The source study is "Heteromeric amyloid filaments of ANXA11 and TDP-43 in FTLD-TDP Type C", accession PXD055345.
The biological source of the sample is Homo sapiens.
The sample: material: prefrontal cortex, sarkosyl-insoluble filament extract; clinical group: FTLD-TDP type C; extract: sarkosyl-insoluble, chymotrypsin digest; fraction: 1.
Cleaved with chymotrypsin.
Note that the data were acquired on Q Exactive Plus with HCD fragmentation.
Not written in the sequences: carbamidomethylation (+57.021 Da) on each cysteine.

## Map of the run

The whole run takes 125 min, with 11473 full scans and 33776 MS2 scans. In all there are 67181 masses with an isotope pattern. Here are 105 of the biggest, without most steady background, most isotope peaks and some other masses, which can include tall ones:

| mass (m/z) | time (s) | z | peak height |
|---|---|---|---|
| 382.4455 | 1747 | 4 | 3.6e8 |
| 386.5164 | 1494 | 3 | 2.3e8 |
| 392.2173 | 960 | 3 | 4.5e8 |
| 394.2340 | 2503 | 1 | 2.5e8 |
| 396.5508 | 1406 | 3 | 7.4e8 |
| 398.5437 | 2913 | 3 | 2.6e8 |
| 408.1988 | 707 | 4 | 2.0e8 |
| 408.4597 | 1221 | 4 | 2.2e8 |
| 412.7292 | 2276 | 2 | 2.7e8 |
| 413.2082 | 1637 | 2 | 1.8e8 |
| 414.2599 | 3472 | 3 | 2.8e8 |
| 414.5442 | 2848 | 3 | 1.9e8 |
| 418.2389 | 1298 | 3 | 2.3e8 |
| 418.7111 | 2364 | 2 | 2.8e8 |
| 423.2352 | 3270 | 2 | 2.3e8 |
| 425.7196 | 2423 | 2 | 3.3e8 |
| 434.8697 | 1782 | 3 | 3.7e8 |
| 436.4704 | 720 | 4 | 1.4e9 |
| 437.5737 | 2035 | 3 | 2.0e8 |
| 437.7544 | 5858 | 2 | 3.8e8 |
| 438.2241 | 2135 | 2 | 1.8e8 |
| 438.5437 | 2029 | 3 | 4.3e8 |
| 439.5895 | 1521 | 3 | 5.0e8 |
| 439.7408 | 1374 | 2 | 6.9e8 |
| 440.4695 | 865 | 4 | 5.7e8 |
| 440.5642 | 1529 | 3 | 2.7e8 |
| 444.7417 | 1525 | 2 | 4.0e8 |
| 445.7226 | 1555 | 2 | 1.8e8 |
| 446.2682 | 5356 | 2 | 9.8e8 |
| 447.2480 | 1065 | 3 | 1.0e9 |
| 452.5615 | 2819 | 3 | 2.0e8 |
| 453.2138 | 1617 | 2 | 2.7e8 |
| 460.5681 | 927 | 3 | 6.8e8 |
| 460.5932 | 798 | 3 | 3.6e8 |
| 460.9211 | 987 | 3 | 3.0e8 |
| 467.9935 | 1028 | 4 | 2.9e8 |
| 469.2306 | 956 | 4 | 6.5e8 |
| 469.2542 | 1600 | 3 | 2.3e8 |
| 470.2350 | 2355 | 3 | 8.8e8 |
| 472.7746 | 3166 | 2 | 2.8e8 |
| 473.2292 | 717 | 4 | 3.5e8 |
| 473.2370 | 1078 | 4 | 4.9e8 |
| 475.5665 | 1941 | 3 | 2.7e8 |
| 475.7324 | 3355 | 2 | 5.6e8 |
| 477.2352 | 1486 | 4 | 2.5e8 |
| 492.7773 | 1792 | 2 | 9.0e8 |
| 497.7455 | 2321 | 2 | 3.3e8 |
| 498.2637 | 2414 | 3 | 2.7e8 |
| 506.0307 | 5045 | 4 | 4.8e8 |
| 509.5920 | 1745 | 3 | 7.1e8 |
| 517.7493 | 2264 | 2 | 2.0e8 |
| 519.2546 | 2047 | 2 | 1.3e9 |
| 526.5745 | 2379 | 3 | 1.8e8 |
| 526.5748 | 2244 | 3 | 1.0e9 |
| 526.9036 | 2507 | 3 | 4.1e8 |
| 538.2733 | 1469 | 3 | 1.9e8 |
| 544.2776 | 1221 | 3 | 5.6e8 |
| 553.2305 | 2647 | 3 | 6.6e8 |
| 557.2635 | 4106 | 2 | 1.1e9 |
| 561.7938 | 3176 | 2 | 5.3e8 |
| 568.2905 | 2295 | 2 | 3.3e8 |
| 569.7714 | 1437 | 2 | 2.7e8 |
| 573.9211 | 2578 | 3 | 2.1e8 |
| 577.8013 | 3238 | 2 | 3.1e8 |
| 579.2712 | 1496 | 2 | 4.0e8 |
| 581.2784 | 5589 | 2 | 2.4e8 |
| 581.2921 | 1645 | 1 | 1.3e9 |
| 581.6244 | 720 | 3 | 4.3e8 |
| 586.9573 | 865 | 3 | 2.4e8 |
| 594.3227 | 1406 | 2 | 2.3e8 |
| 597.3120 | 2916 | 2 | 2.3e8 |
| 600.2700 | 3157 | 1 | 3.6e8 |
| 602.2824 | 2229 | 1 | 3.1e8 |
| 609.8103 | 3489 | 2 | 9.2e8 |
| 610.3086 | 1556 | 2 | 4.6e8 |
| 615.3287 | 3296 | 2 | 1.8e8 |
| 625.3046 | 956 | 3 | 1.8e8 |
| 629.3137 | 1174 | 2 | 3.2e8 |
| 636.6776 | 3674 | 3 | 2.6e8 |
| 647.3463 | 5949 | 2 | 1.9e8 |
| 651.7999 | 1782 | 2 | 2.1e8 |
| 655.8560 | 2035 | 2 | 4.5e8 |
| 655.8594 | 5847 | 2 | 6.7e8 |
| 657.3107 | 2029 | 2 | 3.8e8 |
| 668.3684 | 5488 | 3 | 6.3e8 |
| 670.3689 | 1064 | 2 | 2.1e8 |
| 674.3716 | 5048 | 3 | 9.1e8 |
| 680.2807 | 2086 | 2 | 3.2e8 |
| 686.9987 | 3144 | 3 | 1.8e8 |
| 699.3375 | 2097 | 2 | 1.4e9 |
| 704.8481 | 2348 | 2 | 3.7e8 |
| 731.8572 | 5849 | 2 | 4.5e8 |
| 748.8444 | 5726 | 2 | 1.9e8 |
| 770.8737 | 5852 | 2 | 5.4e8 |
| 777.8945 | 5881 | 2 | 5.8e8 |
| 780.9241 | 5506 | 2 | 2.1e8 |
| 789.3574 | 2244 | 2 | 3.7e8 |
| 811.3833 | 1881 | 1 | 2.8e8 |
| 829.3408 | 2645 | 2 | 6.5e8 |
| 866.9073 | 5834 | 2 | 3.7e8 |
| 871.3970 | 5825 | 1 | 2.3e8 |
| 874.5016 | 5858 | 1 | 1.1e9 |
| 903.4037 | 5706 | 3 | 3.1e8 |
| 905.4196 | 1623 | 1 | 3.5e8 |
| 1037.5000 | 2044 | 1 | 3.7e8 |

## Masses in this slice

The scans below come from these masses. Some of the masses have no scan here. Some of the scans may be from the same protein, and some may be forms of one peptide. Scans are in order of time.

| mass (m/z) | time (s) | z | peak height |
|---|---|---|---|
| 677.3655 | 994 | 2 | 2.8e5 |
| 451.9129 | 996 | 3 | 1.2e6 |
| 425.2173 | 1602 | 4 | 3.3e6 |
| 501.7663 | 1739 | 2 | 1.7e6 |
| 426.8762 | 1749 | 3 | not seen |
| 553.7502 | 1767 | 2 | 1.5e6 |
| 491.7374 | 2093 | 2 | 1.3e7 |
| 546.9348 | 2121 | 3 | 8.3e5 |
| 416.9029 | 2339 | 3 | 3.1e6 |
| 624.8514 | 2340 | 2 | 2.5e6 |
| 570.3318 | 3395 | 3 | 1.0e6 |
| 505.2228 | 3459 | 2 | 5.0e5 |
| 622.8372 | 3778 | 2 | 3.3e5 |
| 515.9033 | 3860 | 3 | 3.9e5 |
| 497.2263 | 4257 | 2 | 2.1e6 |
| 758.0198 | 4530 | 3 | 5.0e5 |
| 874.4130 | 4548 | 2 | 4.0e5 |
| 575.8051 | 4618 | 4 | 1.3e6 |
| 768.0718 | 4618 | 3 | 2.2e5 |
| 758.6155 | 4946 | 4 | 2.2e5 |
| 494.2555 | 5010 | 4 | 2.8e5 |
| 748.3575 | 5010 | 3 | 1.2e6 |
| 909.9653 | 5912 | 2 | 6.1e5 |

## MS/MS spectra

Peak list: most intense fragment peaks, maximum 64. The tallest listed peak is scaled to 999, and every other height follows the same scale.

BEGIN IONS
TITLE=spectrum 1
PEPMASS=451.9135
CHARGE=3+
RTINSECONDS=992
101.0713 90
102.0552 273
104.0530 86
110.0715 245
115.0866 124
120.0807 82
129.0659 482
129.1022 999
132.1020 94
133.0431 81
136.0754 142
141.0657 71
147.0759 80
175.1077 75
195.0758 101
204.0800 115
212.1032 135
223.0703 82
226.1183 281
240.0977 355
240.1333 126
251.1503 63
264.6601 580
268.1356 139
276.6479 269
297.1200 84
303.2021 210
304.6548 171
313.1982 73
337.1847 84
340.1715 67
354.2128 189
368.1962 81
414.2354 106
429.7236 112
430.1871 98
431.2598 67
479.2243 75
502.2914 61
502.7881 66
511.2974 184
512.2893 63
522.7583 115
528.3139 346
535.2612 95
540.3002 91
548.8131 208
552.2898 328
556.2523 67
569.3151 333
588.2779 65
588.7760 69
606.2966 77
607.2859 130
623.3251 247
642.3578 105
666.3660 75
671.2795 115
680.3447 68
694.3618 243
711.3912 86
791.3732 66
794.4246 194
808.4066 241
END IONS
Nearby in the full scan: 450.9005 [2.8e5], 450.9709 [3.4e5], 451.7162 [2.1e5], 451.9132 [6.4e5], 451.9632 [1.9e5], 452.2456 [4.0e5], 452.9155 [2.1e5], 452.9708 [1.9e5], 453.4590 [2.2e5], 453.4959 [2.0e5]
Labelled peaks:
101.0713 imm(Q)
102.0552 a1+
175.1077 y2+
240.0977 b2-H2O+
264.6601 y5++
276.6479 b5-H2O++
297.1200 b3-H2O+
303.2021 y3+
313.1982 internal GVR
354.2128 internal PQK
414.2354 y4-NH3+
431.2598 y4+
528.3139 y5+
540.3002 y11-NH3++
548.8131 y11++
552.2898 b5-H2O+
623.3251 b6-H2O+
642.3578 y6+
694.3618 b7-H2O+
808.4066 b8-H2O+
Putative IDs:
#1 EQGVRAANPQKVG - 99%

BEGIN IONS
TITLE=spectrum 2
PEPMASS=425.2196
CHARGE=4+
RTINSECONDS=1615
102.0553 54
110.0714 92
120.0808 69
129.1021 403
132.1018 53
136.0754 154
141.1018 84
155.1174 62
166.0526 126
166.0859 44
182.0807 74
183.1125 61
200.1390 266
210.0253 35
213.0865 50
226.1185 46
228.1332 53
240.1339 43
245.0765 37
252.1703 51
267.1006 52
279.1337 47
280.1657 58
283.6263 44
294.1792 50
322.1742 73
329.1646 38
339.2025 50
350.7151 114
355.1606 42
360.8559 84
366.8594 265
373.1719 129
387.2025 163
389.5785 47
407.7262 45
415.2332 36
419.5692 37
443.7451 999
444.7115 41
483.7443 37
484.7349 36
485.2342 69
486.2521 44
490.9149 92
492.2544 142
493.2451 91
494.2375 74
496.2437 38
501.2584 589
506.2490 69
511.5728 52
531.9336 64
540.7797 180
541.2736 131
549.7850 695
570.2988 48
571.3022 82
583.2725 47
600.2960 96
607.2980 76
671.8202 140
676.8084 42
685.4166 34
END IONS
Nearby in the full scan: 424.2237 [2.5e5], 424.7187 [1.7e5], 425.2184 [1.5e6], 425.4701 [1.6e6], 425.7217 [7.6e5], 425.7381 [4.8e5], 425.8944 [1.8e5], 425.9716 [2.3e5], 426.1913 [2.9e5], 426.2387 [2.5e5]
Labelled peaks:
102.0553 imm(E)
132.1018 y1+
200.1390 a2+
213.0865 internal DP
228.1332 b2+
245.0765 internal ED
339.2025 b3-NH3+
350.7151 y6++
355.1606 internal KED-H2O
366.8594 y10+++
373.1719 internal KED
415.2332 y7++
443.7451 y8++
486.2521 internal IKED
490.9149 y13+++
492.2544 y9-H2O++
501.2584 y9++
540.7797 y10-H2O++
541.2736 y10-NH3++
549.7850 y10++
583.2725 b5-NH3+
600.2960 b5+
607.2980 y11++
671.8202 y12++
Putative IDs:
#1 NIKEDPDGENARRAL - 99%

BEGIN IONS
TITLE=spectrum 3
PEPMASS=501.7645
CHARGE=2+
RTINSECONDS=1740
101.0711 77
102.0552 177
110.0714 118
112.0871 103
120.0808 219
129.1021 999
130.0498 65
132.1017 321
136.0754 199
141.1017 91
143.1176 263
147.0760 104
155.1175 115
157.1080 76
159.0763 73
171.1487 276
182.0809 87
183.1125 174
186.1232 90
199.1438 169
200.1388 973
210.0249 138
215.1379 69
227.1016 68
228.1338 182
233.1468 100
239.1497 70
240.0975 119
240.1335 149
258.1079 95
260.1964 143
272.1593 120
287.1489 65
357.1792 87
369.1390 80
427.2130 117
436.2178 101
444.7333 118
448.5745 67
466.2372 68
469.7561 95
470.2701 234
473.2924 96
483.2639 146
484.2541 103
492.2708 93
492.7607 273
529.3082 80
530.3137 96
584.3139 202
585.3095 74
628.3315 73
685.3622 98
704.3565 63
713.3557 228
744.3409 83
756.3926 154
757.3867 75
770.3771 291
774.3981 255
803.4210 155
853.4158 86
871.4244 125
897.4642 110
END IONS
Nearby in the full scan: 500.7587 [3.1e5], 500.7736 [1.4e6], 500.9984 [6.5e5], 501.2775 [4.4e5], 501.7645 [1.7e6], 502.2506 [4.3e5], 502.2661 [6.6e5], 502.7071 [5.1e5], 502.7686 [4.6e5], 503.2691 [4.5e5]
Labelled peaks:
102.0552 imm(E)
112.0871 imm(R-NH3)
132.1017 y1+
215.1379 y2-H2O+
233.1468 y2+
239.1497 b2-NH3+
272.1593 y3-H2O+
357.1792 b6++
427.2130 b8-H2O++
436.2178 b8++
470.2701 b4+
492.7607 parent-H2O++
584.3139 b5+
685.3622 a6+
713.3557 b6+
770.3771 b7+
853.4158 b8-H2O+
871.4244 b8+
Putative IDs:
#1 RVVDNEGTL - 90%

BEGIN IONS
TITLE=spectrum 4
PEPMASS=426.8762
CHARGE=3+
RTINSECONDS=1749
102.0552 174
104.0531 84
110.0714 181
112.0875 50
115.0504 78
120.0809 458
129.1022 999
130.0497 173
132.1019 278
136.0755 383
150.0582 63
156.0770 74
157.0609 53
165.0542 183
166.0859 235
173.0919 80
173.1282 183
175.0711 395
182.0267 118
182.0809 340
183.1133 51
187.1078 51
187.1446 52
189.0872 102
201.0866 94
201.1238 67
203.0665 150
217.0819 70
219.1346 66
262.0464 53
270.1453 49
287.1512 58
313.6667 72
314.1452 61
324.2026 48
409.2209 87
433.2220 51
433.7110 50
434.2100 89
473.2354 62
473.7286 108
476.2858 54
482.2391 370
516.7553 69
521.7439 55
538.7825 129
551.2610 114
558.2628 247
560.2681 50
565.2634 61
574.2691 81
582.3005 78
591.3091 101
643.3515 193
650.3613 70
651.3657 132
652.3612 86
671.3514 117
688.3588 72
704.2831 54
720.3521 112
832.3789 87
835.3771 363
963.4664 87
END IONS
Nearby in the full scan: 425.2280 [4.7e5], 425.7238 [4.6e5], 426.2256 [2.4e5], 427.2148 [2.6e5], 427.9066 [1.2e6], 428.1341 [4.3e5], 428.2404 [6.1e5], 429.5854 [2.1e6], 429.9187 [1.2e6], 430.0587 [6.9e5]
Labelled peaks:
102.0552 imm(E)
112.0875 imm(R-NH3)
132.1019 y1+
175.0711 a2+
201.1238 y2-H2O+
203.0665 b2+
219.1346 y2+
287.1512 y5-H2O++
473.2354 y8-H2O++
473.7286 y8-NH3++
476.2858 y4+
482.2391 y8++
521.7439 b9-H2O++
538.7825 y9++
565.2634 b10-H2O++
574.2691 b10++
582.3005 y10++
591.3091 y5+
720.3521 y6+
835.3771 y7+
963.4664 y8+
Putative IDs:
#1 DSIKDEDRTSL - 99%

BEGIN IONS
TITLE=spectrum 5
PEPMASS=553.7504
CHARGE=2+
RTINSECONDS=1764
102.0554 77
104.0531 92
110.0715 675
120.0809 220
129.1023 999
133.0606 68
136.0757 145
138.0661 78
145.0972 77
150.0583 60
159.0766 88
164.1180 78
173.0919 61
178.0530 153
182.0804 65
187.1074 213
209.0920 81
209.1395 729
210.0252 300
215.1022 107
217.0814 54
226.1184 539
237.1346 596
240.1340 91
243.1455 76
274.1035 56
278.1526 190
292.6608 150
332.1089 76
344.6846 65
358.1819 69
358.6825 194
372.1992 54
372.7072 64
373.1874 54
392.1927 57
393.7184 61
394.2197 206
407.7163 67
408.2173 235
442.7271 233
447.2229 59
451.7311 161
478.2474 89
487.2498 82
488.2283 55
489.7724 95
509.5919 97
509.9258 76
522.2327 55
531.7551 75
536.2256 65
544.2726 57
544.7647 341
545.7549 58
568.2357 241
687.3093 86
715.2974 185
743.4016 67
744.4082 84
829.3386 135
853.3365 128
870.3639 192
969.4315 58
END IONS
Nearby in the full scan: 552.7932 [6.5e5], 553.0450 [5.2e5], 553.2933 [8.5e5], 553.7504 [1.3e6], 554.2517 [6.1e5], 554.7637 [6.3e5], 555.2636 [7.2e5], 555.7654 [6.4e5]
Labelled peaks:
102.0554 imm(E)
104.0531 imm(M)
110.0715 imm(H)
120.0809 imm(F)
150.0583 y1+
209.1395 a2+
237.1346 b2+
278.1526 y2+
332.1089 internal SED
392.1927 y3+
522.2327 y4-NH3+
568.2357 b5+
687.3093 a6+
715.2974 b6+
829.3386 b7+
853.3365 y7-NH3+
870.3639 y7+
969.4315 y8+
Putative IDs:
#1 HVSEDFNKM - 99%

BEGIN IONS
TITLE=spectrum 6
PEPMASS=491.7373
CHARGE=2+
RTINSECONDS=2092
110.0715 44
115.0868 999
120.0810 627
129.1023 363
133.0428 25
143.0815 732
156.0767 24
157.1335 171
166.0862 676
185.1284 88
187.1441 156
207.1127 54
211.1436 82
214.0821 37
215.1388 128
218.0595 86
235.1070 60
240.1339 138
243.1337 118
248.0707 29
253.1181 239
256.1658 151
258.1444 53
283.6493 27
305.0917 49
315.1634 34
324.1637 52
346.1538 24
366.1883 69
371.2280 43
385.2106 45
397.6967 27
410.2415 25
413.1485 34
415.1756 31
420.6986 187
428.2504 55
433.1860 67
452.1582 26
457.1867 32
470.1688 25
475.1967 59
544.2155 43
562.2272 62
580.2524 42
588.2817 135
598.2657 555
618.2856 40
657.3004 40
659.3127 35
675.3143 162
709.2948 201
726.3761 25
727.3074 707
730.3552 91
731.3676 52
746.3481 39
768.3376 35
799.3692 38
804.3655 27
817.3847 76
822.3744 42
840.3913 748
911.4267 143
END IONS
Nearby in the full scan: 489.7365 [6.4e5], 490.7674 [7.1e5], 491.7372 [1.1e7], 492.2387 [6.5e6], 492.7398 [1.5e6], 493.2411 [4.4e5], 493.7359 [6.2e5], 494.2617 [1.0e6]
Labelled peaks:
115.0868 a2+
120.0810 imm(F)
133.0428 imm(C(cam))
143.0815 b2+
157.1335 internal AL-CO
166.0862 y1+
185.1284 internal AL
215.1388 internal LE-CO
218.0595 internal GC
235.1070 y2-H2O+
240.1339 internal EK-H2O
243.1337 internal LE
248.0707 internal CS
253.1181 y2+
256.1658 b3+
258.1444 internal EK
305.0917 internal GCS
315.1634 internal EKG
346.1538 internal KGC
371.2280 internal LEK
385.2106 b4+
413.1485 y3+
420.6986 y7++
428.2504 internal LEKG
433.1860 internal KGCS
452.1582 y4-H2O+
470.1688 y4+
475.1967 internal EKGC
580.2524 y5-H2O+
598.2657 y5+
709.2948 y6-H2O+
727.3074 y6+
730.3552 b7+
799.3692 b8-H2O+
817.3847 b8+
822.3744 y7-H2O+
840.3913 y7+
911.4267 y8+
Putative IDs:
#1 AALEKGCSF - 99%

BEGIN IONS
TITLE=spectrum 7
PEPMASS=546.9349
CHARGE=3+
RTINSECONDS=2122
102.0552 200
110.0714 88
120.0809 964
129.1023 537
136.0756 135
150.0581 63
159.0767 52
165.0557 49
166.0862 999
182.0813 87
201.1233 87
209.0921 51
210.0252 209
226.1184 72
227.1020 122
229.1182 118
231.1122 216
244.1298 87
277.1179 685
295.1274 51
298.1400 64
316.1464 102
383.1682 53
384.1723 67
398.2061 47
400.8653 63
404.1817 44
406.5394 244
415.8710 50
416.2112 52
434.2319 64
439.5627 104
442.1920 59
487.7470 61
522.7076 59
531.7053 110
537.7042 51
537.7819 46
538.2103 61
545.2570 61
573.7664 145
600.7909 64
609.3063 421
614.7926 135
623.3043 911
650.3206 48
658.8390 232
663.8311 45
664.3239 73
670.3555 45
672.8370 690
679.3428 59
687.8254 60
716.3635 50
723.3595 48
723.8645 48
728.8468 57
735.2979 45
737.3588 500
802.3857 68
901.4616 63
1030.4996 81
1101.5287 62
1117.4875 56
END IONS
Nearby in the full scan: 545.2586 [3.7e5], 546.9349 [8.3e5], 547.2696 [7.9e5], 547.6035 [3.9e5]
Labelled peaks:
102.0552 imm(E)
120.0809 imm(F)
166.0862 y1+
201.1233 internal VE-CO
226.1184 b2-H2O+
227.1020 b2-NH3+
229.1182 internal VE
244.1298 b2+
277.1179 y2-H2O+
295.1274 y2+
298.1400 b3-NH3+
545.2570 b10++
573.7664 b11++
614.7926 b12-NH3++
623.3043 b12++
663.8311 b13-H2O++
664.3239 b13-NH3++
672.8370 b13++
716.3635 b7+
728.8468 b14-NH3++
737.3588 b14++
Putative IDs:
#1 KDAEGKSRGCGVVEF - 99%

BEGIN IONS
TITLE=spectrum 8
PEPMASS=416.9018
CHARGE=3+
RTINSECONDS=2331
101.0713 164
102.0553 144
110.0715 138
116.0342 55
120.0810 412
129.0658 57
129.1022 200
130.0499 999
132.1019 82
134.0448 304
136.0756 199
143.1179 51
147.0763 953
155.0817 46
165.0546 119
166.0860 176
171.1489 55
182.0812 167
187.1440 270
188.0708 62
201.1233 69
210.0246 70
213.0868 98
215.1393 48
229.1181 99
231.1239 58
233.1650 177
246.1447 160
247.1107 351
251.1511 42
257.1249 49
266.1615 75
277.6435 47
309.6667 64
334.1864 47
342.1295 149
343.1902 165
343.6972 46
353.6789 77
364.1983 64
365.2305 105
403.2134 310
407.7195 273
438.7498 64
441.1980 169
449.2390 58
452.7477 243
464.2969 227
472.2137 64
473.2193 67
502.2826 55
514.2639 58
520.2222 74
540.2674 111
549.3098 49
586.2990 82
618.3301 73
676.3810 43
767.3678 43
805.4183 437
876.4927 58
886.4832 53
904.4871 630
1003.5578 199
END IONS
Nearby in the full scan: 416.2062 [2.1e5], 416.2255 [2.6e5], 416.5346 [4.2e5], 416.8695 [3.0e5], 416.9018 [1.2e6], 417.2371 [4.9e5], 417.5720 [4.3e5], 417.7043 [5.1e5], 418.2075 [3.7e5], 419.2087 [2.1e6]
Labelled peaks:
101.0713 imm(Q)
102.0553 imm(E)
120.0810 imm(F)
132.1019 y1+
229.1181 y2-NH3+
246.1447 y2+
449.2390 b4+
805.4183 b7+
876.4927 a8+
886.4832 b8-H2O+
904.4871 b8+
1003.5578 b9+
Putative IDs:
#1 TFLSQEVVVNL - 90%

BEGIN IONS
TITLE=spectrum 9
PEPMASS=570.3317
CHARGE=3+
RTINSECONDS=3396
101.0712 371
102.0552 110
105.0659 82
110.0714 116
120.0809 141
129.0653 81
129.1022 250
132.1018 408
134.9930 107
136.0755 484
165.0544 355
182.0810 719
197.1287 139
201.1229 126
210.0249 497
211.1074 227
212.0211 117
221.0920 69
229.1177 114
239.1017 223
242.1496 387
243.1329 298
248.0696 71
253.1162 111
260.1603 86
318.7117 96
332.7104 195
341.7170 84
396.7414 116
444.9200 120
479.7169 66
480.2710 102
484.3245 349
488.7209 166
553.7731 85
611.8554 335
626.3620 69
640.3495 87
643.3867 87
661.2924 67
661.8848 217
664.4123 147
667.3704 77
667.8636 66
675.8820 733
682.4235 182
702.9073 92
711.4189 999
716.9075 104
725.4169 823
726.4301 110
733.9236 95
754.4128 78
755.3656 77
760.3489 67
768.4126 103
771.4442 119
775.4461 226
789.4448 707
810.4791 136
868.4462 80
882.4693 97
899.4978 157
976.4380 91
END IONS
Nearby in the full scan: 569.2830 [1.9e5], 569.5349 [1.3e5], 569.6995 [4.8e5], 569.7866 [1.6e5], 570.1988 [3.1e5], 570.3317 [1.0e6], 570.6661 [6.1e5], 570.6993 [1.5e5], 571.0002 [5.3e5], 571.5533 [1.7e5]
Labelled peaks:
101.0712 imm(Q)
132.1018 y1+
242.1496 y2-H2O+
243.1329 y2-NH3+
260.1603 y2+
332.7104 b6-H2O++
341.7170 b6++
396.7414 b7-H2O++
484.3245 b4+
611.8554 b10++
626.3620 y5-NH3+
643.3867 y5+
664.4123 b6-H2O+
667.3704 b11-NH3++
675.8820 b11++
682.4235 b6+
716.9075 b12-NH3++
725.4169 b12++
754.4128 y6-NH3+
771.4442 y6+
789.4448 b13++
810.4791 b7+
882.4693 y7-NH3+
899.4978 y7+
Putative IDs:
#1 LRITPTQQQRQVQL - 99%

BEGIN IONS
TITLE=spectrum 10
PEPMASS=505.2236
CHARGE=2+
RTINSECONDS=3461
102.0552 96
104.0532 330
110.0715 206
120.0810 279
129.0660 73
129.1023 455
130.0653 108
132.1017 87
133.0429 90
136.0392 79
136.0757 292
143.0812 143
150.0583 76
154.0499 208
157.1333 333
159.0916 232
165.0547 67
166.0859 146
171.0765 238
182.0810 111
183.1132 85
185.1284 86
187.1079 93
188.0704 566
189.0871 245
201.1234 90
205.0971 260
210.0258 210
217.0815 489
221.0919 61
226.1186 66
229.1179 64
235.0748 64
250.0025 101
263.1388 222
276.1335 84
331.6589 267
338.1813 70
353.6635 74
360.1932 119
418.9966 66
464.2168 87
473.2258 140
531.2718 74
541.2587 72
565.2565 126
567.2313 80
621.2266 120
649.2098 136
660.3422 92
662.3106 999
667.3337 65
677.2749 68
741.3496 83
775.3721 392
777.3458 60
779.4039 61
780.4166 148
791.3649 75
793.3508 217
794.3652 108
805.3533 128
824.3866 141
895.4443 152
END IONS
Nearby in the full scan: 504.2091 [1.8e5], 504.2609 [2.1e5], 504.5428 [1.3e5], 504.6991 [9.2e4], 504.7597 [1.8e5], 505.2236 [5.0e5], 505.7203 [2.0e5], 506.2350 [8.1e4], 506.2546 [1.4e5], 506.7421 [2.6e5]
Labelled peaks:
104.0532 imm(M)
159.0916 imm(W)
171.0765 b2-CH4SO+
205.0971 y1+
235.0748 b2+
276.1335 y2+
473.2258 parent-CH4SO++
621.2266 b5+
660.3422 y5+
741.3496 b7-CH4SO+
775.3721 y6+
805.3533 b7+
Putative IDs:
#1 SM[Oxidation]DDRIAW - 99%

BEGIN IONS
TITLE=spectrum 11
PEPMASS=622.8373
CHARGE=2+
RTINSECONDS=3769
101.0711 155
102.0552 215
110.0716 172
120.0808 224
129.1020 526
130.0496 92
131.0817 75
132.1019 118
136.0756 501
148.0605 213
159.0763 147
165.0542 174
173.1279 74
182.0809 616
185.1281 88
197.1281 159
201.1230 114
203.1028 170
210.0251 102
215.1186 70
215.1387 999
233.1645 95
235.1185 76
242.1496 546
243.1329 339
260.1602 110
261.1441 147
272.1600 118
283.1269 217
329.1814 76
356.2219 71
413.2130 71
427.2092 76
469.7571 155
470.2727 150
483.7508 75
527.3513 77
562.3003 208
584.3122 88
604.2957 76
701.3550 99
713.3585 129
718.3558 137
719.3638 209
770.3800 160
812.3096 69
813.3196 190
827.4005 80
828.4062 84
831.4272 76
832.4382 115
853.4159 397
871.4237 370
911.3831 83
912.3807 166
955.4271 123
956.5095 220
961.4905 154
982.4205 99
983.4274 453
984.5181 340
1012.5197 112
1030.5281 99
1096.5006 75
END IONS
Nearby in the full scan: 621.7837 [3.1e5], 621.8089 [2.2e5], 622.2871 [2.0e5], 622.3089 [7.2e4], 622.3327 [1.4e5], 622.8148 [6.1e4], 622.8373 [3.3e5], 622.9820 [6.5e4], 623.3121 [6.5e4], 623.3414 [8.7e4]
Labelled peaks:
101.0711 imm(Q)
102.0552 imm(E)
132.1019 y1+
242.1496 y2-H2O+
243.1329 y2-NH3+
260.1602 y2+
272.1600 internal GTL
356.2219 y3-NH3+
427.2092 b8-H2O++
470.2727 b4+
483.7508 b9-H2O++
584.3122 b5+
713.3585 b6+
770.3800 b7+
853.4159 b8-H2O+
871.4237 b8+
984.5181 b9+
Putative IDs:
#1 RVVDNEGTLQL picked at isotope +1 - 99%

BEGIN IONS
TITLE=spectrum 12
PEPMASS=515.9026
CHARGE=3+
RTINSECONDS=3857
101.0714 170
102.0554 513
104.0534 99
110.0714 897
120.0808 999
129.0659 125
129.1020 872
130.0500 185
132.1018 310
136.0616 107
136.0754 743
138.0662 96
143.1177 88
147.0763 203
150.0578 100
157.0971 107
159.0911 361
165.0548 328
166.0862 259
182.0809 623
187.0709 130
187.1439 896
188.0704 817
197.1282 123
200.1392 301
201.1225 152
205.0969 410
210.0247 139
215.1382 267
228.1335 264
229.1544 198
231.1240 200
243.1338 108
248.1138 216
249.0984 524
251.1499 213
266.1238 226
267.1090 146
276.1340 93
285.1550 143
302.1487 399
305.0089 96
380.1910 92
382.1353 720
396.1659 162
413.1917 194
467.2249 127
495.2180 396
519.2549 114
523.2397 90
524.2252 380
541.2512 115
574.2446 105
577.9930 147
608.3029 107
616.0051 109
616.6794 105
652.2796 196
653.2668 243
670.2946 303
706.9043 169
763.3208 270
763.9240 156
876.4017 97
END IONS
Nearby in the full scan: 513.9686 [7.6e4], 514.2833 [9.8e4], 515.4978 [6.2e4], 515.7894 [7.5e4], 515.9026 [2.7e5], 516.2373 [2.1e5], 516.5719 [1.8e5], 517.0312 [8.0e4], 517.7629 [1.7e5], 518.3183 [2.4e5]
Labelled peaks:
101.0714 a1+
102.0554 imm(E)
110.0714 imm(H)
120.0808 imm(F)
136.0754 imm(Y)
182.0809 y1+
248.1138 b2-H2O+
249.0984 b2-NH3+
266.1238 b2+
380.1910 internal EHI
382.1353 internal DEH
396.1659 b3-NH3+
413.1917 b3+
467.2249 internal EHIS
495.2180 internal LDEH
519.2549 y4+
523.2397 b4-H2O+
524.2252 b4-NH3+
541.2512 b4+
574.2446 b9-NH3++
652.2796 b5-H2O+
653.2668 b5-NH3+
670.2946 b5+
763.3208 y6+
876.4017 y7+
Putative IDs:
#1 QHFQELDEHISY - 99%

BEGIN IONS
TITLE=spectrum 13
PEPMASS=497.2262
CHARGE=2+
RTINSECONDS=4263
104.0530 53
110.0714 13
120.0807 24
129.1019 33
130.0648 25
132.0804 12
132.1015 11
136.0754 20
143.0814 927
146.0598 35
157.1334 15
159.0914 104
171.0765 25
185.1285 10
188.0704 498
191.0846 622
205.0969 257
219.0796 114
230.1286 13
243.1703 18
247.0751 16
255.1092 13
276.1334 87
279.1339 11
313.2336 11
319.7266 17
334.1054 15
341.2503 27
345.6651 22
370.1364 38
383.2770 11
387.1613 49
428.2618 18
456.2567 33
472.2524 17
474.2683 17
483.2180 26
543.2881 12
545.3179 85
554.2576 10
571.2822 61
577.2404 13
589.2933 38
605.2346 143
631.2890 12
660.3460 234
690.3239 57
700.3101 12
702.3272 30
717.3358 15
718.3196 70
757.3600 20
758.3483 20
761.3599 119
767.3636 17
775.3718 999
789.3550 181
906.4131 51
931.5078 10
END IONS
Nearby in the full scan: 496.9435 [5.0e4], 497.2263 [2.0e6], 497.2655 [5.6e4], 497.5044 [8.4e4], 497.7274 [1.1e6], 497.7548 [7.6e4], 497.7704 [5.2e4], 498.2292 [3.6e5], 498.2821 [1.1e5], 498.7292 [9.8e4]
Compared with scan 10, this peptide measures about 15.99 Da lighter. Shared peaks include scan 10's y1+, y2+, y5+ and y6+. Shifted by that mass: scan 10's b2+ to 219.0796, b5+ to 605.2346, b7+ to 789.3550.
Labelled peaks:
104.0530 imm(M)
157.1334 internal IA-CO
159.0914 imm(W)
185.1285 internal IA
191.0846 a2+
205.0969 y1+
219.0796 b2+
247.0751 internal MD
276.1334 y2+
334.1054 b3+
387.1613 internal DDR
456.2567 internal DRIA
545.3179 y4+
577.2404 a5+
605.2346 b5+
660.3460 y5+
690.3239 a6+
700.3101 b6-H2O+
718.3196 b6+
757.3600 y6-H2O+
758.3483 y6-NH3+
761.3599 a7+
775.3718 y6+
789.3550 b7+
906.4131 y7+
Putative IDs:
#1 SMDDRIAW - 99%

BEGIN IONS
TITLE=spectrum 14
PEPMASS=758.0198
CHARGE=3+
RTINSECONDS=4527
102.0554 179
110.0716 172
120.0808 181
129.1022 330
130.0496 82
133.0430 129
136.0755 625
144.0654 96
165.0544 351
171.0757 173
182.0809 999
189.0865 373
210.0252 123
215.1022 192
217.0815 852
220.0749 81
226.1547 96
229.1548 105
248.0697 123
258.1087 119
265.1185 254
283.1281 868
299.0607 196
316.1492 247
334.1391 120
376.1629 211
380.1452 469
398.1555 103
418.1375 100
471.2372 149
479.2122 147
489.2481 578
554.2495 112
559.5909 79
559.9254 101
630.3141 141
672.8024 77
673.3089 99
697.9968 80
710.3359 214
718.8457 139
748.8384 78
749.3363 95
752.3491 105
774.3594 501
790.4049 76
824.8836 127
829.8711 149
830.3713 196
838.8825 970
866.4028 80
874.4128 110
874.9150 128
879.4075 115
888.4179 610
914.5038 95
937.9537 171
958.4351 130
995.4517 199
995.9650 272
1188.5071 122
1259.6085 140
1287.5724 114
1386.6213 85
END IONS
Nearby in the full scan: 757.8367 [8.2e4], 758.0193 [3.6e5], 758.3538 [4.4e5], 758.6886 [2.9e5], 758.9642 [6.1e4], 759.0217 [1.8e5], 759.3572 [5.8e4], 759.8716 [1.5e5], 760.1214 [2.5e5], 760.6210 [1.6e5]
Labelled peaks:
102.0554 imm(E)
133.0430 a1+
136.0755 imm(Y)
182.0809 y1+
189.0865 internal SE-CO
215.1022 internal VD
217.0815 internal SE
220.0749 a2+
226.1547 internal PK
248.0697 b2+
258.1087 internal QE
265.1185 y2-H2O+
283.1281 y2+
316.1492 internal VDT
376.1629 b3+
380.1452 y3-H2O+
398.1555 y3+
418.1375 internal ECQ
471.2372 b4-H2O+
479.2122 y4-H2O+
489.2481 b4+
630.3141 b11++
710.3359 b12++
752.3491 parent-NH3+++
774.3594 b13++
829.8711 b14-H2O++
830.3713 b14-NH3++
838.8825 b14++
879.4075 b15-H2O++
888.4179 b15++
914.5038 b8+
937.9537 b16++
995.4517 b17++
1259.6085 b11+
Putative IDs:
#1 CSKLPKSLSEECQEVVDTY - 99%

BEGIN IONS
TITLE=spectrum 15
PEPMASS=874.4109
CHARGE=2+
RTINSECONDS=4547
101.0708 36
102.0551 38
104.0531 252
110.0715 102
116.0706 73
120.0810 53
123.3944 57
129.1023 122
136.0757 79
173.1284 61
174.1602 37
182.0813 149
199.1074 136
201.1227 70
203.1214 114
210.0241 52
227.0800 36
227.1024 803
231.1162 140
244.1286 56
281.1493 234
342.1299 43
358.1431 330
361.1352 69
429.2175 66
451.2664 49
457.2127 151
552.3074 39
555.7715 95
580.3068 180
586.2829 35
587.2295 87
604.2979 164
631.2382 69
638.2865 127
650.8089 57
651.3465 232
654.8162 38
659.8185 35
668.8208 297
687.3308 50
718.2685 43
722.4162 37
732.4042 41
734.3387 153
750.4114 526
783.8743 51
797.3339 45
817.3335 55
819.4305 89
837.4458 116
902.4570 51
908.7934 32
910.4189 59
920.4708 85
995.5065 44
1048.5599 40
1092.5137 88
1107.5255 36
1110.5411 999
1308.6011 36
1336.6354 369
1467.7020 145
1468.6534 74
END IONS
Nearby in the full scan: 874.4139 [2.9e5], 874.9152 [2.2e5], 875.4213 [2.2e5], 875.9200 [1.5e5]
Labelled peaks:
102.0551 imm(E)
104.0531 imm(M)
110.0715 imm(H)
136.0757 imm(Y)
173.1284 a2+
182.0813 y1+
199.1074 internal PE-CO
201.1227 b2+
203.1214 internal MV-CO
227.1024 internal PE
231.1162 internal MV
281.1493 y2+
342.1299 internal DPE
358.1431 internal PEM
361.1352 internal STGD
451.2664 b4+
457.2127 internal PEMV
555.7715 b11++
580.3068 b5+
604.2979 b12++
638.2865 y5+
651.3465 b6+
659.8185 b13-H2O++
668.8208 b13++
722.4162 a7+
732.4042 b7-H2O+
734.3387 b14++
750.4114 b7+
783.8743 b15++
819.4305 b8-H2O+
837.4458 b8+
920.4708 b9-H2O+
995.5065 b10+
1110.5411 b11+
1336.6354 b13+
Putative IDs:
#1 TVLHEAVSTGDPEMVY - 99%

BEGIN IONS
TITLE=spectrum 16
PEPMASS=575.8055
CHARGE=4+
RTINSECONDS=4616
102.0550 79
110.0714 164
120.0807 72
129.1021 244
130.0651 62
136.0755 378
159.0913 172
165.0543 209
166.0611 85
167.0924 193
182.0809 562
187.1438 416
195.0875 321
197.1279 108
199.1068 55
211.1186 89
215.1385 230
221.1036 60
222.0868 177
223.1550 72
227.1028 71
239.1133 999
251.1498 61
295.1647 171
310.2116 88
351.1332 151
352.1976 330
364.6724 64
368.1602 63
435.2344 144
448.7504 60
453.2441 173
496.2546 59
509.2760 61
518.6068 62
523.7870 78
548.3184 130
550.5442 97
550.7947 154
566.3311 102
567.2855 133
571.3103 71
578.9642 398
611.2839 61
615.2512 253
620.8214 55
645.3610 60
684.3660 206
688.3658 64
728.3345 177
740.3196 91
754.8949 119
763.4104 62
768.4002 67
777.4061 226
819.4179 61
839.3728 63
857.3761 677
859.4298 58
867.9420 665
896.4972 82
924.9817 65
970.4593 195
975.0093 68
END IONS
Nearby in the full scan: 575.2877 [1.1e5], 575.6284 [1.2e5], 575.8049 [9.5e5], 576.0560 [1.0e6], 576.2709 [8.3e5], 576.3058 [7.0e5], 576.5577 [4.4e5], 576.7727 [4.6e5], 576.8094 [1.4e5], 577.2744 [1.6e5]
Labelled peaks:
102.0550 imm(E)
110.0714 imm(H)
136.0755 imm(Y)
159.0913 imm(W)
182.0809 y1+
187.1438 internal IT-CO
197.1279 internal IT-H2O
199.1068 internal PE-CO
211.1186 a2+
215.1385 internal IT
221.1036 b2-H2O+
223.1550 internal HI-CO
227.1028 internal PE
239.1133 b2+
251.1498 internal HI
352.1976 b3+
368.1602 y2+
435.2344 b4-H2O+
453.2441 b4+
496.2546 y3+
548.3184 b5-H2O+
550.5442 y18++++
550.7947 y18++++ isotope
566.3311 b5+
578.9642 y14+++
611.2839 y4+
740.3196 y5+
754.8949 y12++
819.4179 y13++
859.4298 y14-NH3++
867.9420 y14++
975.0093 y16++
Putative IDs:
#1 THITIPESLRQGKVEDKWY - 99%

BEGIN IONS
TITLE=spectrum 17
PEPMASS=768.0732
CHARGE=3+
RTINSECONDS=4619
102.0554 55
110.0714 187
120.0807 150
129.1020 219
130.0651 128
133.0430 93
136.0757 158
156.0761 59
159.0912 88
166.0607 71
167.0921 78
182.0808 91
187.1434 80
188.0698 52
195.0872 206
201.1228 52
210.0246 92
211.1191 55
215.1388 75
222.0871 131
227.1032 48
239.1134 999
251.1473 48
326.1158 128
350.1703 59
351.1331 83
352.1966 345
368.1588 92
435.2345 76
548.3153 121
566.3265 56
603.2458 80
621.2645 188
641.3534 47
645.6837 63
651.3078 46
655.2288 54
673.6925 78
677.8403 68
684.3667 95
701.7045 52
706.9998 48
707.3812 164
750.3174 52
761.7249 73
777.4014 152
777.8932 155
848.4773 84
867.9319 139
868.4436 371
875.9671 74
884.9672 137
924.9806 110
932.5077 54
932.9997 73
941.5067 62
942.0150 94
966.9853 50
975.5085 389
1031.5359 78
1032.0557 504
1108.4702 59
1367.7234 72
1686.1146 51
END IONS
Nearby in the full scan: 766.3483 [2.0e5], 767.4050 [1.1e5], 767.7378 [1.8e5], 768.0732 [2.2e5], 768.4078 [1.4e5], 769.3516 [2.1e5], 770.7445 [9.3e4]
Labelled peaks:
102.0554 imm(E)
110.0714 imm(H)
136.0757 imm(Y)
159.0912 imm(W)
182.0808 y1+
211.1191 a2+
239.1134 b2+
352.1966 b3+
368.1588 y2+
435.2345 b4-H2O+
548.3153 b5-H2O+
566.3265 b5+
761.7249 parent-NH3+++
867.9319 y14++
1031.5359 y17++
Putative IDs:
#1 THITIPESLRQGKVEDKWY picked at isotope +2 - 50%
#2 THITIPESLRQ[Deamidated]GKVEDKWY picked at isotope +1 - 40%

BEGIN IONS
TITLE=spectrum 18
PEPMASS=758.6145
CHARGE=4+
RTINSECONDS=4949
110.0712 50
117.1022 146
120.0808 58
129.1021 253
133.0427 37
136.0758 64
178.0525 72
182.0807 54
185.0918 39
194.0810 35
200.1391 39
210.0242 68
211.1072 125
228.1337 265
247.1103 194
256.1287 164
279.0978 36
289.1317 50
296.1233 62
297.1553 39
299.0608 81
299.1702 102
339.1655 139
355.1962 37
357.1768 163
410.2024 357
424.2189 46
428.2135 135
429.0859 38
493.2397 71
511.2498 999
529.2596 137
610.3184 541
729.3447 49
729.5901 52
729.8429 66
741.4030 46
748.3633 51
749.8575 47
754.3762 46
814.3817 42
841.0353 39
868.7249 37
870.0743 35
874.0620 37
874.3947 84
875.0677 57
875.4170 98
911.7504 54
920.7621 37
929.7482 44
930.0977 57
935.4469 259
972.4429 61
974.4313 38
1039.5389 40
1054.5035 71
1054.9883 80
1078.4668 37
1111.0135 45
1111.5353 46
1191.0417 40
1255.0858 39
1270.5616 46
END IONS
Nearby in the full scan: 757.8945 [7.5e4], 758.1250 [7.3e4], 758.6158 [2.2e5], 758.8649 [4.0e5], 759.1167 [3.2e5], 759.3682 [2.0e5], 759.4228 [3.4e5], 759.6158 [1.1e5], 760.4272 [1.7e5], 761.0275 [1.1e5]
Labelled peaks:
110.0712 imm(H)
133.0427 imm(C(cam))
136.0758 imm(Y)
182.0807 y1+
200.1391 a2+
211.1072 b2-NH3+
228.1337 b2+
279.0978 y2-NH3+
296.1233 y2+
299.1702 b3+
424.2189 y3+
841.0353 y21+++
870.0743 b23+++
874.0620 y22+++
874.3947 y22+++ isotope
911.7504 y23+++
935.4469 y24+++
1078.4668 y18++
Putative IDs:
#1 VQALVEHVKEECDRLGPGMADICKNY - 90%

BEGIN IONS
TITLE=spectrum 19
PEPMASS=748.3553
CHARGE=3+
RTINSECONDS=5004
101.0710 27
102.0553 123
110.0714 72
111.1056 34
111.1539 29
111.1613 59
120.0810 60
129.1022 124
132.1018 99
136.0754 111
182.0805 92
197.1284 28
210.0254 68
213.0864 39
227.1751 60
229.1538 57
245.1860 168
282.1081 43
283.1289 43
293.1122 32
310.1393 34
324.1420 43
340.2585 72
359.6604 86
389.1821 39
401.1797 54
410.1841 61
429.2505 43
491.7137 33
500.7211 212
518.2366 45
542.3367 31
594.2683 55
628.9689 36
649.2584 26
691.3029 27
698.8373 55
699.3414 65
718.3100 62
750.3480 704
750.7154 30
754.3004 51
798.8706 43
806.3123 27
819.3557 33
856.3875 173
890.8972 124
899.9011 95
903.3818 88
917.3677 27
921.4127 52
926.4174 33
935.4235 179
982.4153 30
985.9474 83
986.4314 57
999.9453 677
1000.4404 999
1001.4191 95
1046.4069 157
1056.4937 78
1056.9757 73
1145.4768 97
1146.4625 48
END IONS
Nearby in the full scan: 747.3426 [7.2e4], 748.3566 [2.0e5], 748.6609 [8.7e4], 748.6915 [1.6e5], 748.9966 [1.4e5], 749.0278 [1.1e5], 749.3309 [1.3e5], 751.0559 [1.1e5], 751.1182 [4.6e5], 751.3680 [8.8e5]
Labelled peaks:
102.0553 imm(E)
132.1018 y1+
227.1751 y2-H2O+
245.1860 y2+
310.1393 internal PDP
750.3480 b13++
798.8706 b14++
856.3875 b15++
890.8972 b16-H2O++
899.9011 b16++
926.4174 b17-H2O++
935.4235 b17++
999.9453 b18++
1000.4404 b18++ isotope
1056.4937 b19++
Putative IDs:
#1 ASEDGRCIREIPDPDSAELL - 90%

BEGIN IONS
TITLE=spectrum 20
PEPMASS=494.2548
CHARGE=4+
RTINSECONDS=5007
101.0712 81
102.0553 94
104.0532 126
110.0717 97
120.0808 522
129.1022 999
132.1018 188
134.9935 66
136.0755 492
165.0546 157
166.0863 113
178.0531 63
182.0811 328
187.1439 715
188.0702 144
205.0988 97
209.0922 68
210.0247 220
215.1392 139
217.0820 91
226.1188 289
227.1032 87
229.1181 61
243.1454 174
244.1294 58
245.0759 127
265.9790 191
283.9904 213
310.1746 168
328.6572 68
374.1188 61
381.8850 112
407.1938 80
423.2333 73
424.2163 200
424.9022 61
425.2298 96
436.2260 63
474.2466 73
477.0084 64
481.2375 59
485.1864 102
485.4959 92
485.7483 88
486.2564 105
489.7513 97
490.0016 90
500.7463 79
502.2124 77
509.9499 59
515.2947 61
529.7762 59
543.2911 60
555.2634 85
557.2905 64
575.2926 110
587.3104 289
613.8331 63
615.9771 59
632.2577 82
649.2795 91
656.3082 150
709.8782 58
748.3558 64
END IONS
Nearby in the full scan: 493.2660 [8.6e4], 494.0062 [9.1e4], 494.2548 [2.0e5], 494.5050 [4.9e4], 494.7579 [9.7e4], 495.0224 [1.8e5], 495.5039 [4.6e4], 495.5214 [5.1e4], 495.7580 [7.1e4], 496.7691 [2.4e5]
Labelled peaks:
102.0553 imm(E)
104.0532 imm(M)
120.0808 imm(F)
136.0755 imm(Y)
182.0811 y1+
226.1188 b2-H2O+
227.1032 b2-NH3+
244.1294 b2+
310.1746 y2+
328.6572 y5++
374.1188 internal DEE
407.1938 y3-NH3+
424.2163 y3+
485.1864 b4-NH3+
489.7513 parent-NH3++++
490.0016 parent-NH3++++ isotope
502.2124 b4+
529.7762 b9-NH3++
555.2634 y4+
632.2577 b5-NH3+
649.2795 b5+
656.3082 y5+
709.8782 b12++
748.3558 b6+
Putative IDs:
#1 KDEEFVKKALETMNKY picked at isotope +1 - 99%

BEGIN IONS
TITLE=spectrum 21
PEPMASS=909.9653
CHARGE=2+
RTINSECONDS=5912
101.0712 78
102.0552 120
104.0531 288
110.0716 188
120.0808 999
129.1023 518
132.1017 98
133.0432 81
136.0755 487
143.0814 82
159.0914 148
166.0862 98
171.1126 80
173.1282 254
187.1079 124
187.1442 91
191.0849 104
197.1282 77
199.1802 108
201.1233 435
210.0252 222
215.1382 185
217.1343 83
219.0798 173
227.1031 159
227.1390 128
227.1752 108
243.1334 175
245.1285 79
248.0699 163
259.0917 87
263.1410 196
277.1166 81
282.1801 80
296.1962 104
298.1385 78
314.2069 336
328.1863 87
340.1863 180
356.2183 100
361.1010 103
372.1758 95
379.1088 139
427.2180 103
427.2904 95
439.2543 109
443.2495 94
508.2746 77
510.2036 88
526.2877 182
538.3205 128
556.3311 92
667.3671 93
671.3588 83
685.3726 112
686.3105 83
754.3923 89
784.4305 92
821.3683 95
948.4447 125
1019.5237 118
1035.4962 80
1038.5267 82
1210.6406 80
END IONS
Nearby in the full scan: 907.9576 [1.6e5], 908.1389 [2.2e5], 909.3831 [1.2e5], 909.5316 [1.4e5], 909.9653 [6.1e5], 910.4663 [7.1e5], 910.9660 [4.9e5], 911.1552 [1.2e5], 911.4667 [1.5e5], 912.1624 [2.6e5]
Labelled peaks:
102.0552 imm(E)
104.0531 imm(M)
132.1017 y1+
133.0432 imm(C(cam))
173.1282 a2+
201.1233 b2+
245.1285 y2-H2O+
263.1410 y2+
296.1962 b3-H2O+
314.2069 b3+
340.1863 internal PEL
356.2183 internal LLE
361.1010 internal CSM-H2O
372.1758 internal LEE
379.1088 internal CSM
427.2180 internal SPEL
427.2904 b4+
439.2543 internal PELV
510.2036 y4+
538.3205 b5-H2O+
556.3311 b5+
667.3671 b6-H2O+
685.3726 b6+
686.3105 internal PELVCS
784.4305 b7+
948.4447 y8+
1035.4962 y9+
1210.6406 b11+
Putative IDs:
#1 SILLEEVSPELVCSML - 99%

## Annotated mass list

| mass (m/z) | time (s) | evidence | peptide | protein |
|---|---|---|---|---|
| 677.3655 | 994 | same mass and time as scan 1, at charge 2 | EQGVRAANPQKVG | NOVA1 |
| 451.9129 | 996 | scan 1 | EQGVRAANPQKVG | NOVA1 |
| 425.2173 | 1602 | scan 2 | NIKEDPDGENARRAL | MYEF2 |
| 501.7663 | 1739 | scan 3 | RVVDNEGTL | WDR13 |
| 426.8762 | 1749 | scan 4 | DSIKDEDRTSL | WDFY1 |
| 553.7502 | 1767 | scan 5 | HVSEDFNKM | WDFY1 |
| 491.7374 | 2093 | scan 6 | AALEKGCSF | PSAP |
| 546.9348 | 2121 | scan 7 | KDAEGKSRGCGVVEF | MYEF2 |
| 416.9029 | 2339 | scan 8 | TFLSQEVVVNL | EXOC5 |
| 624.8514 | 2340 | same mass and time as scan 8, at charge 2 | TFLSQEVVVNL | EXOC5 |
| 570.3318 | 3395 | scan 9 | LRITPTQQQRQVQL | TOLLIP |
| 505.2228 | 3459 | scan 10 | SM[Oxidation]DDRIAW | TOLLIP |
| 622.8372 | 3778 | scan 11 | RVVDNEGTLQL picked at isotope +1 | WDR13 |
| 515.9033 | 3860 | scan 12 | QHFQELDEHISY | EXOC5 |
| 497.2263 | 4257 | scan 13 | SMDDRIAW | TOLLIP |
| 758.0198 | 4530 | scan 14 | CSKLPKSLSEECQEVVDTY | PSAP |
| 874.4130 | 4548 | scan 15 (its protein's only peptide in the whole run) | TVLHEAVSTGDPEMVY | ANKRD13A (rests on one peptide) |
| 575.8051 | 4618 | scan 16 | THITIPESLRQGKVEDKWY | TOLLIP |
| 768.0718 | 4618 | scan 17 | THITIPESLRQGKVEDKWY picked at isotope +2 (uncertain) | TOLLIP |
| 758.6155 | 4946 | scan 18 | VQALVEHVKEECDRLGPGMADICKNY | PSAP |
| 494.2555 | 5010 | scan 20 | KDEEFVKKALETMNKY picked at isotope +1 | MYEF2 |
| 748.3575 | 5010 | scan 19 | ASEDGRCIREIPDPDSAELL | WDR13 |
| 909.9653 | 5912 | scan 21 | SILLEEVSPELVCSML | PSAP |

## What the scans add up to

- Scans 2, 7 and 20: 3 peptides of Myelin expression factor 2 (MYEF2, Q9P2K5). These scans cover residues 134-164 and 172-186 of its 600 residues.
- Scans 3, 11 and 19: 3 peptides of WD repeat-containing protein 13 (WDR13, Q9H1Z4). These scans cover residues 245-264 and 385-395 of its 485 residues.
- Scans 4 and 5: 2 peptides of WD repeat and FYVE domain-containing protein 1 (WDFY1, Q8IWB7). These scans cover residues 96-104 and 349-359 of its 410 residues.
- Scans 6, 14, 18 and 21: 4 peptides of Prosaposin (PSAP, P07602). These scans cover residues 219-244, 346-364, 370-385 and 434-442 of its 524 residues.
- Scans 8 and 12: 2 peptides of Exocyst complex component 5 (EXOC5, O00471). These scans cover residues 94-105 and 409-419 of its 708 residues.
- Scans 9, 10, 13, 16 and 17: 3 peptides of Toll-interacting protein (TOLLIP, Q9H0E2). These scans cover residues 22-35 and 126-152 of its 274 residues.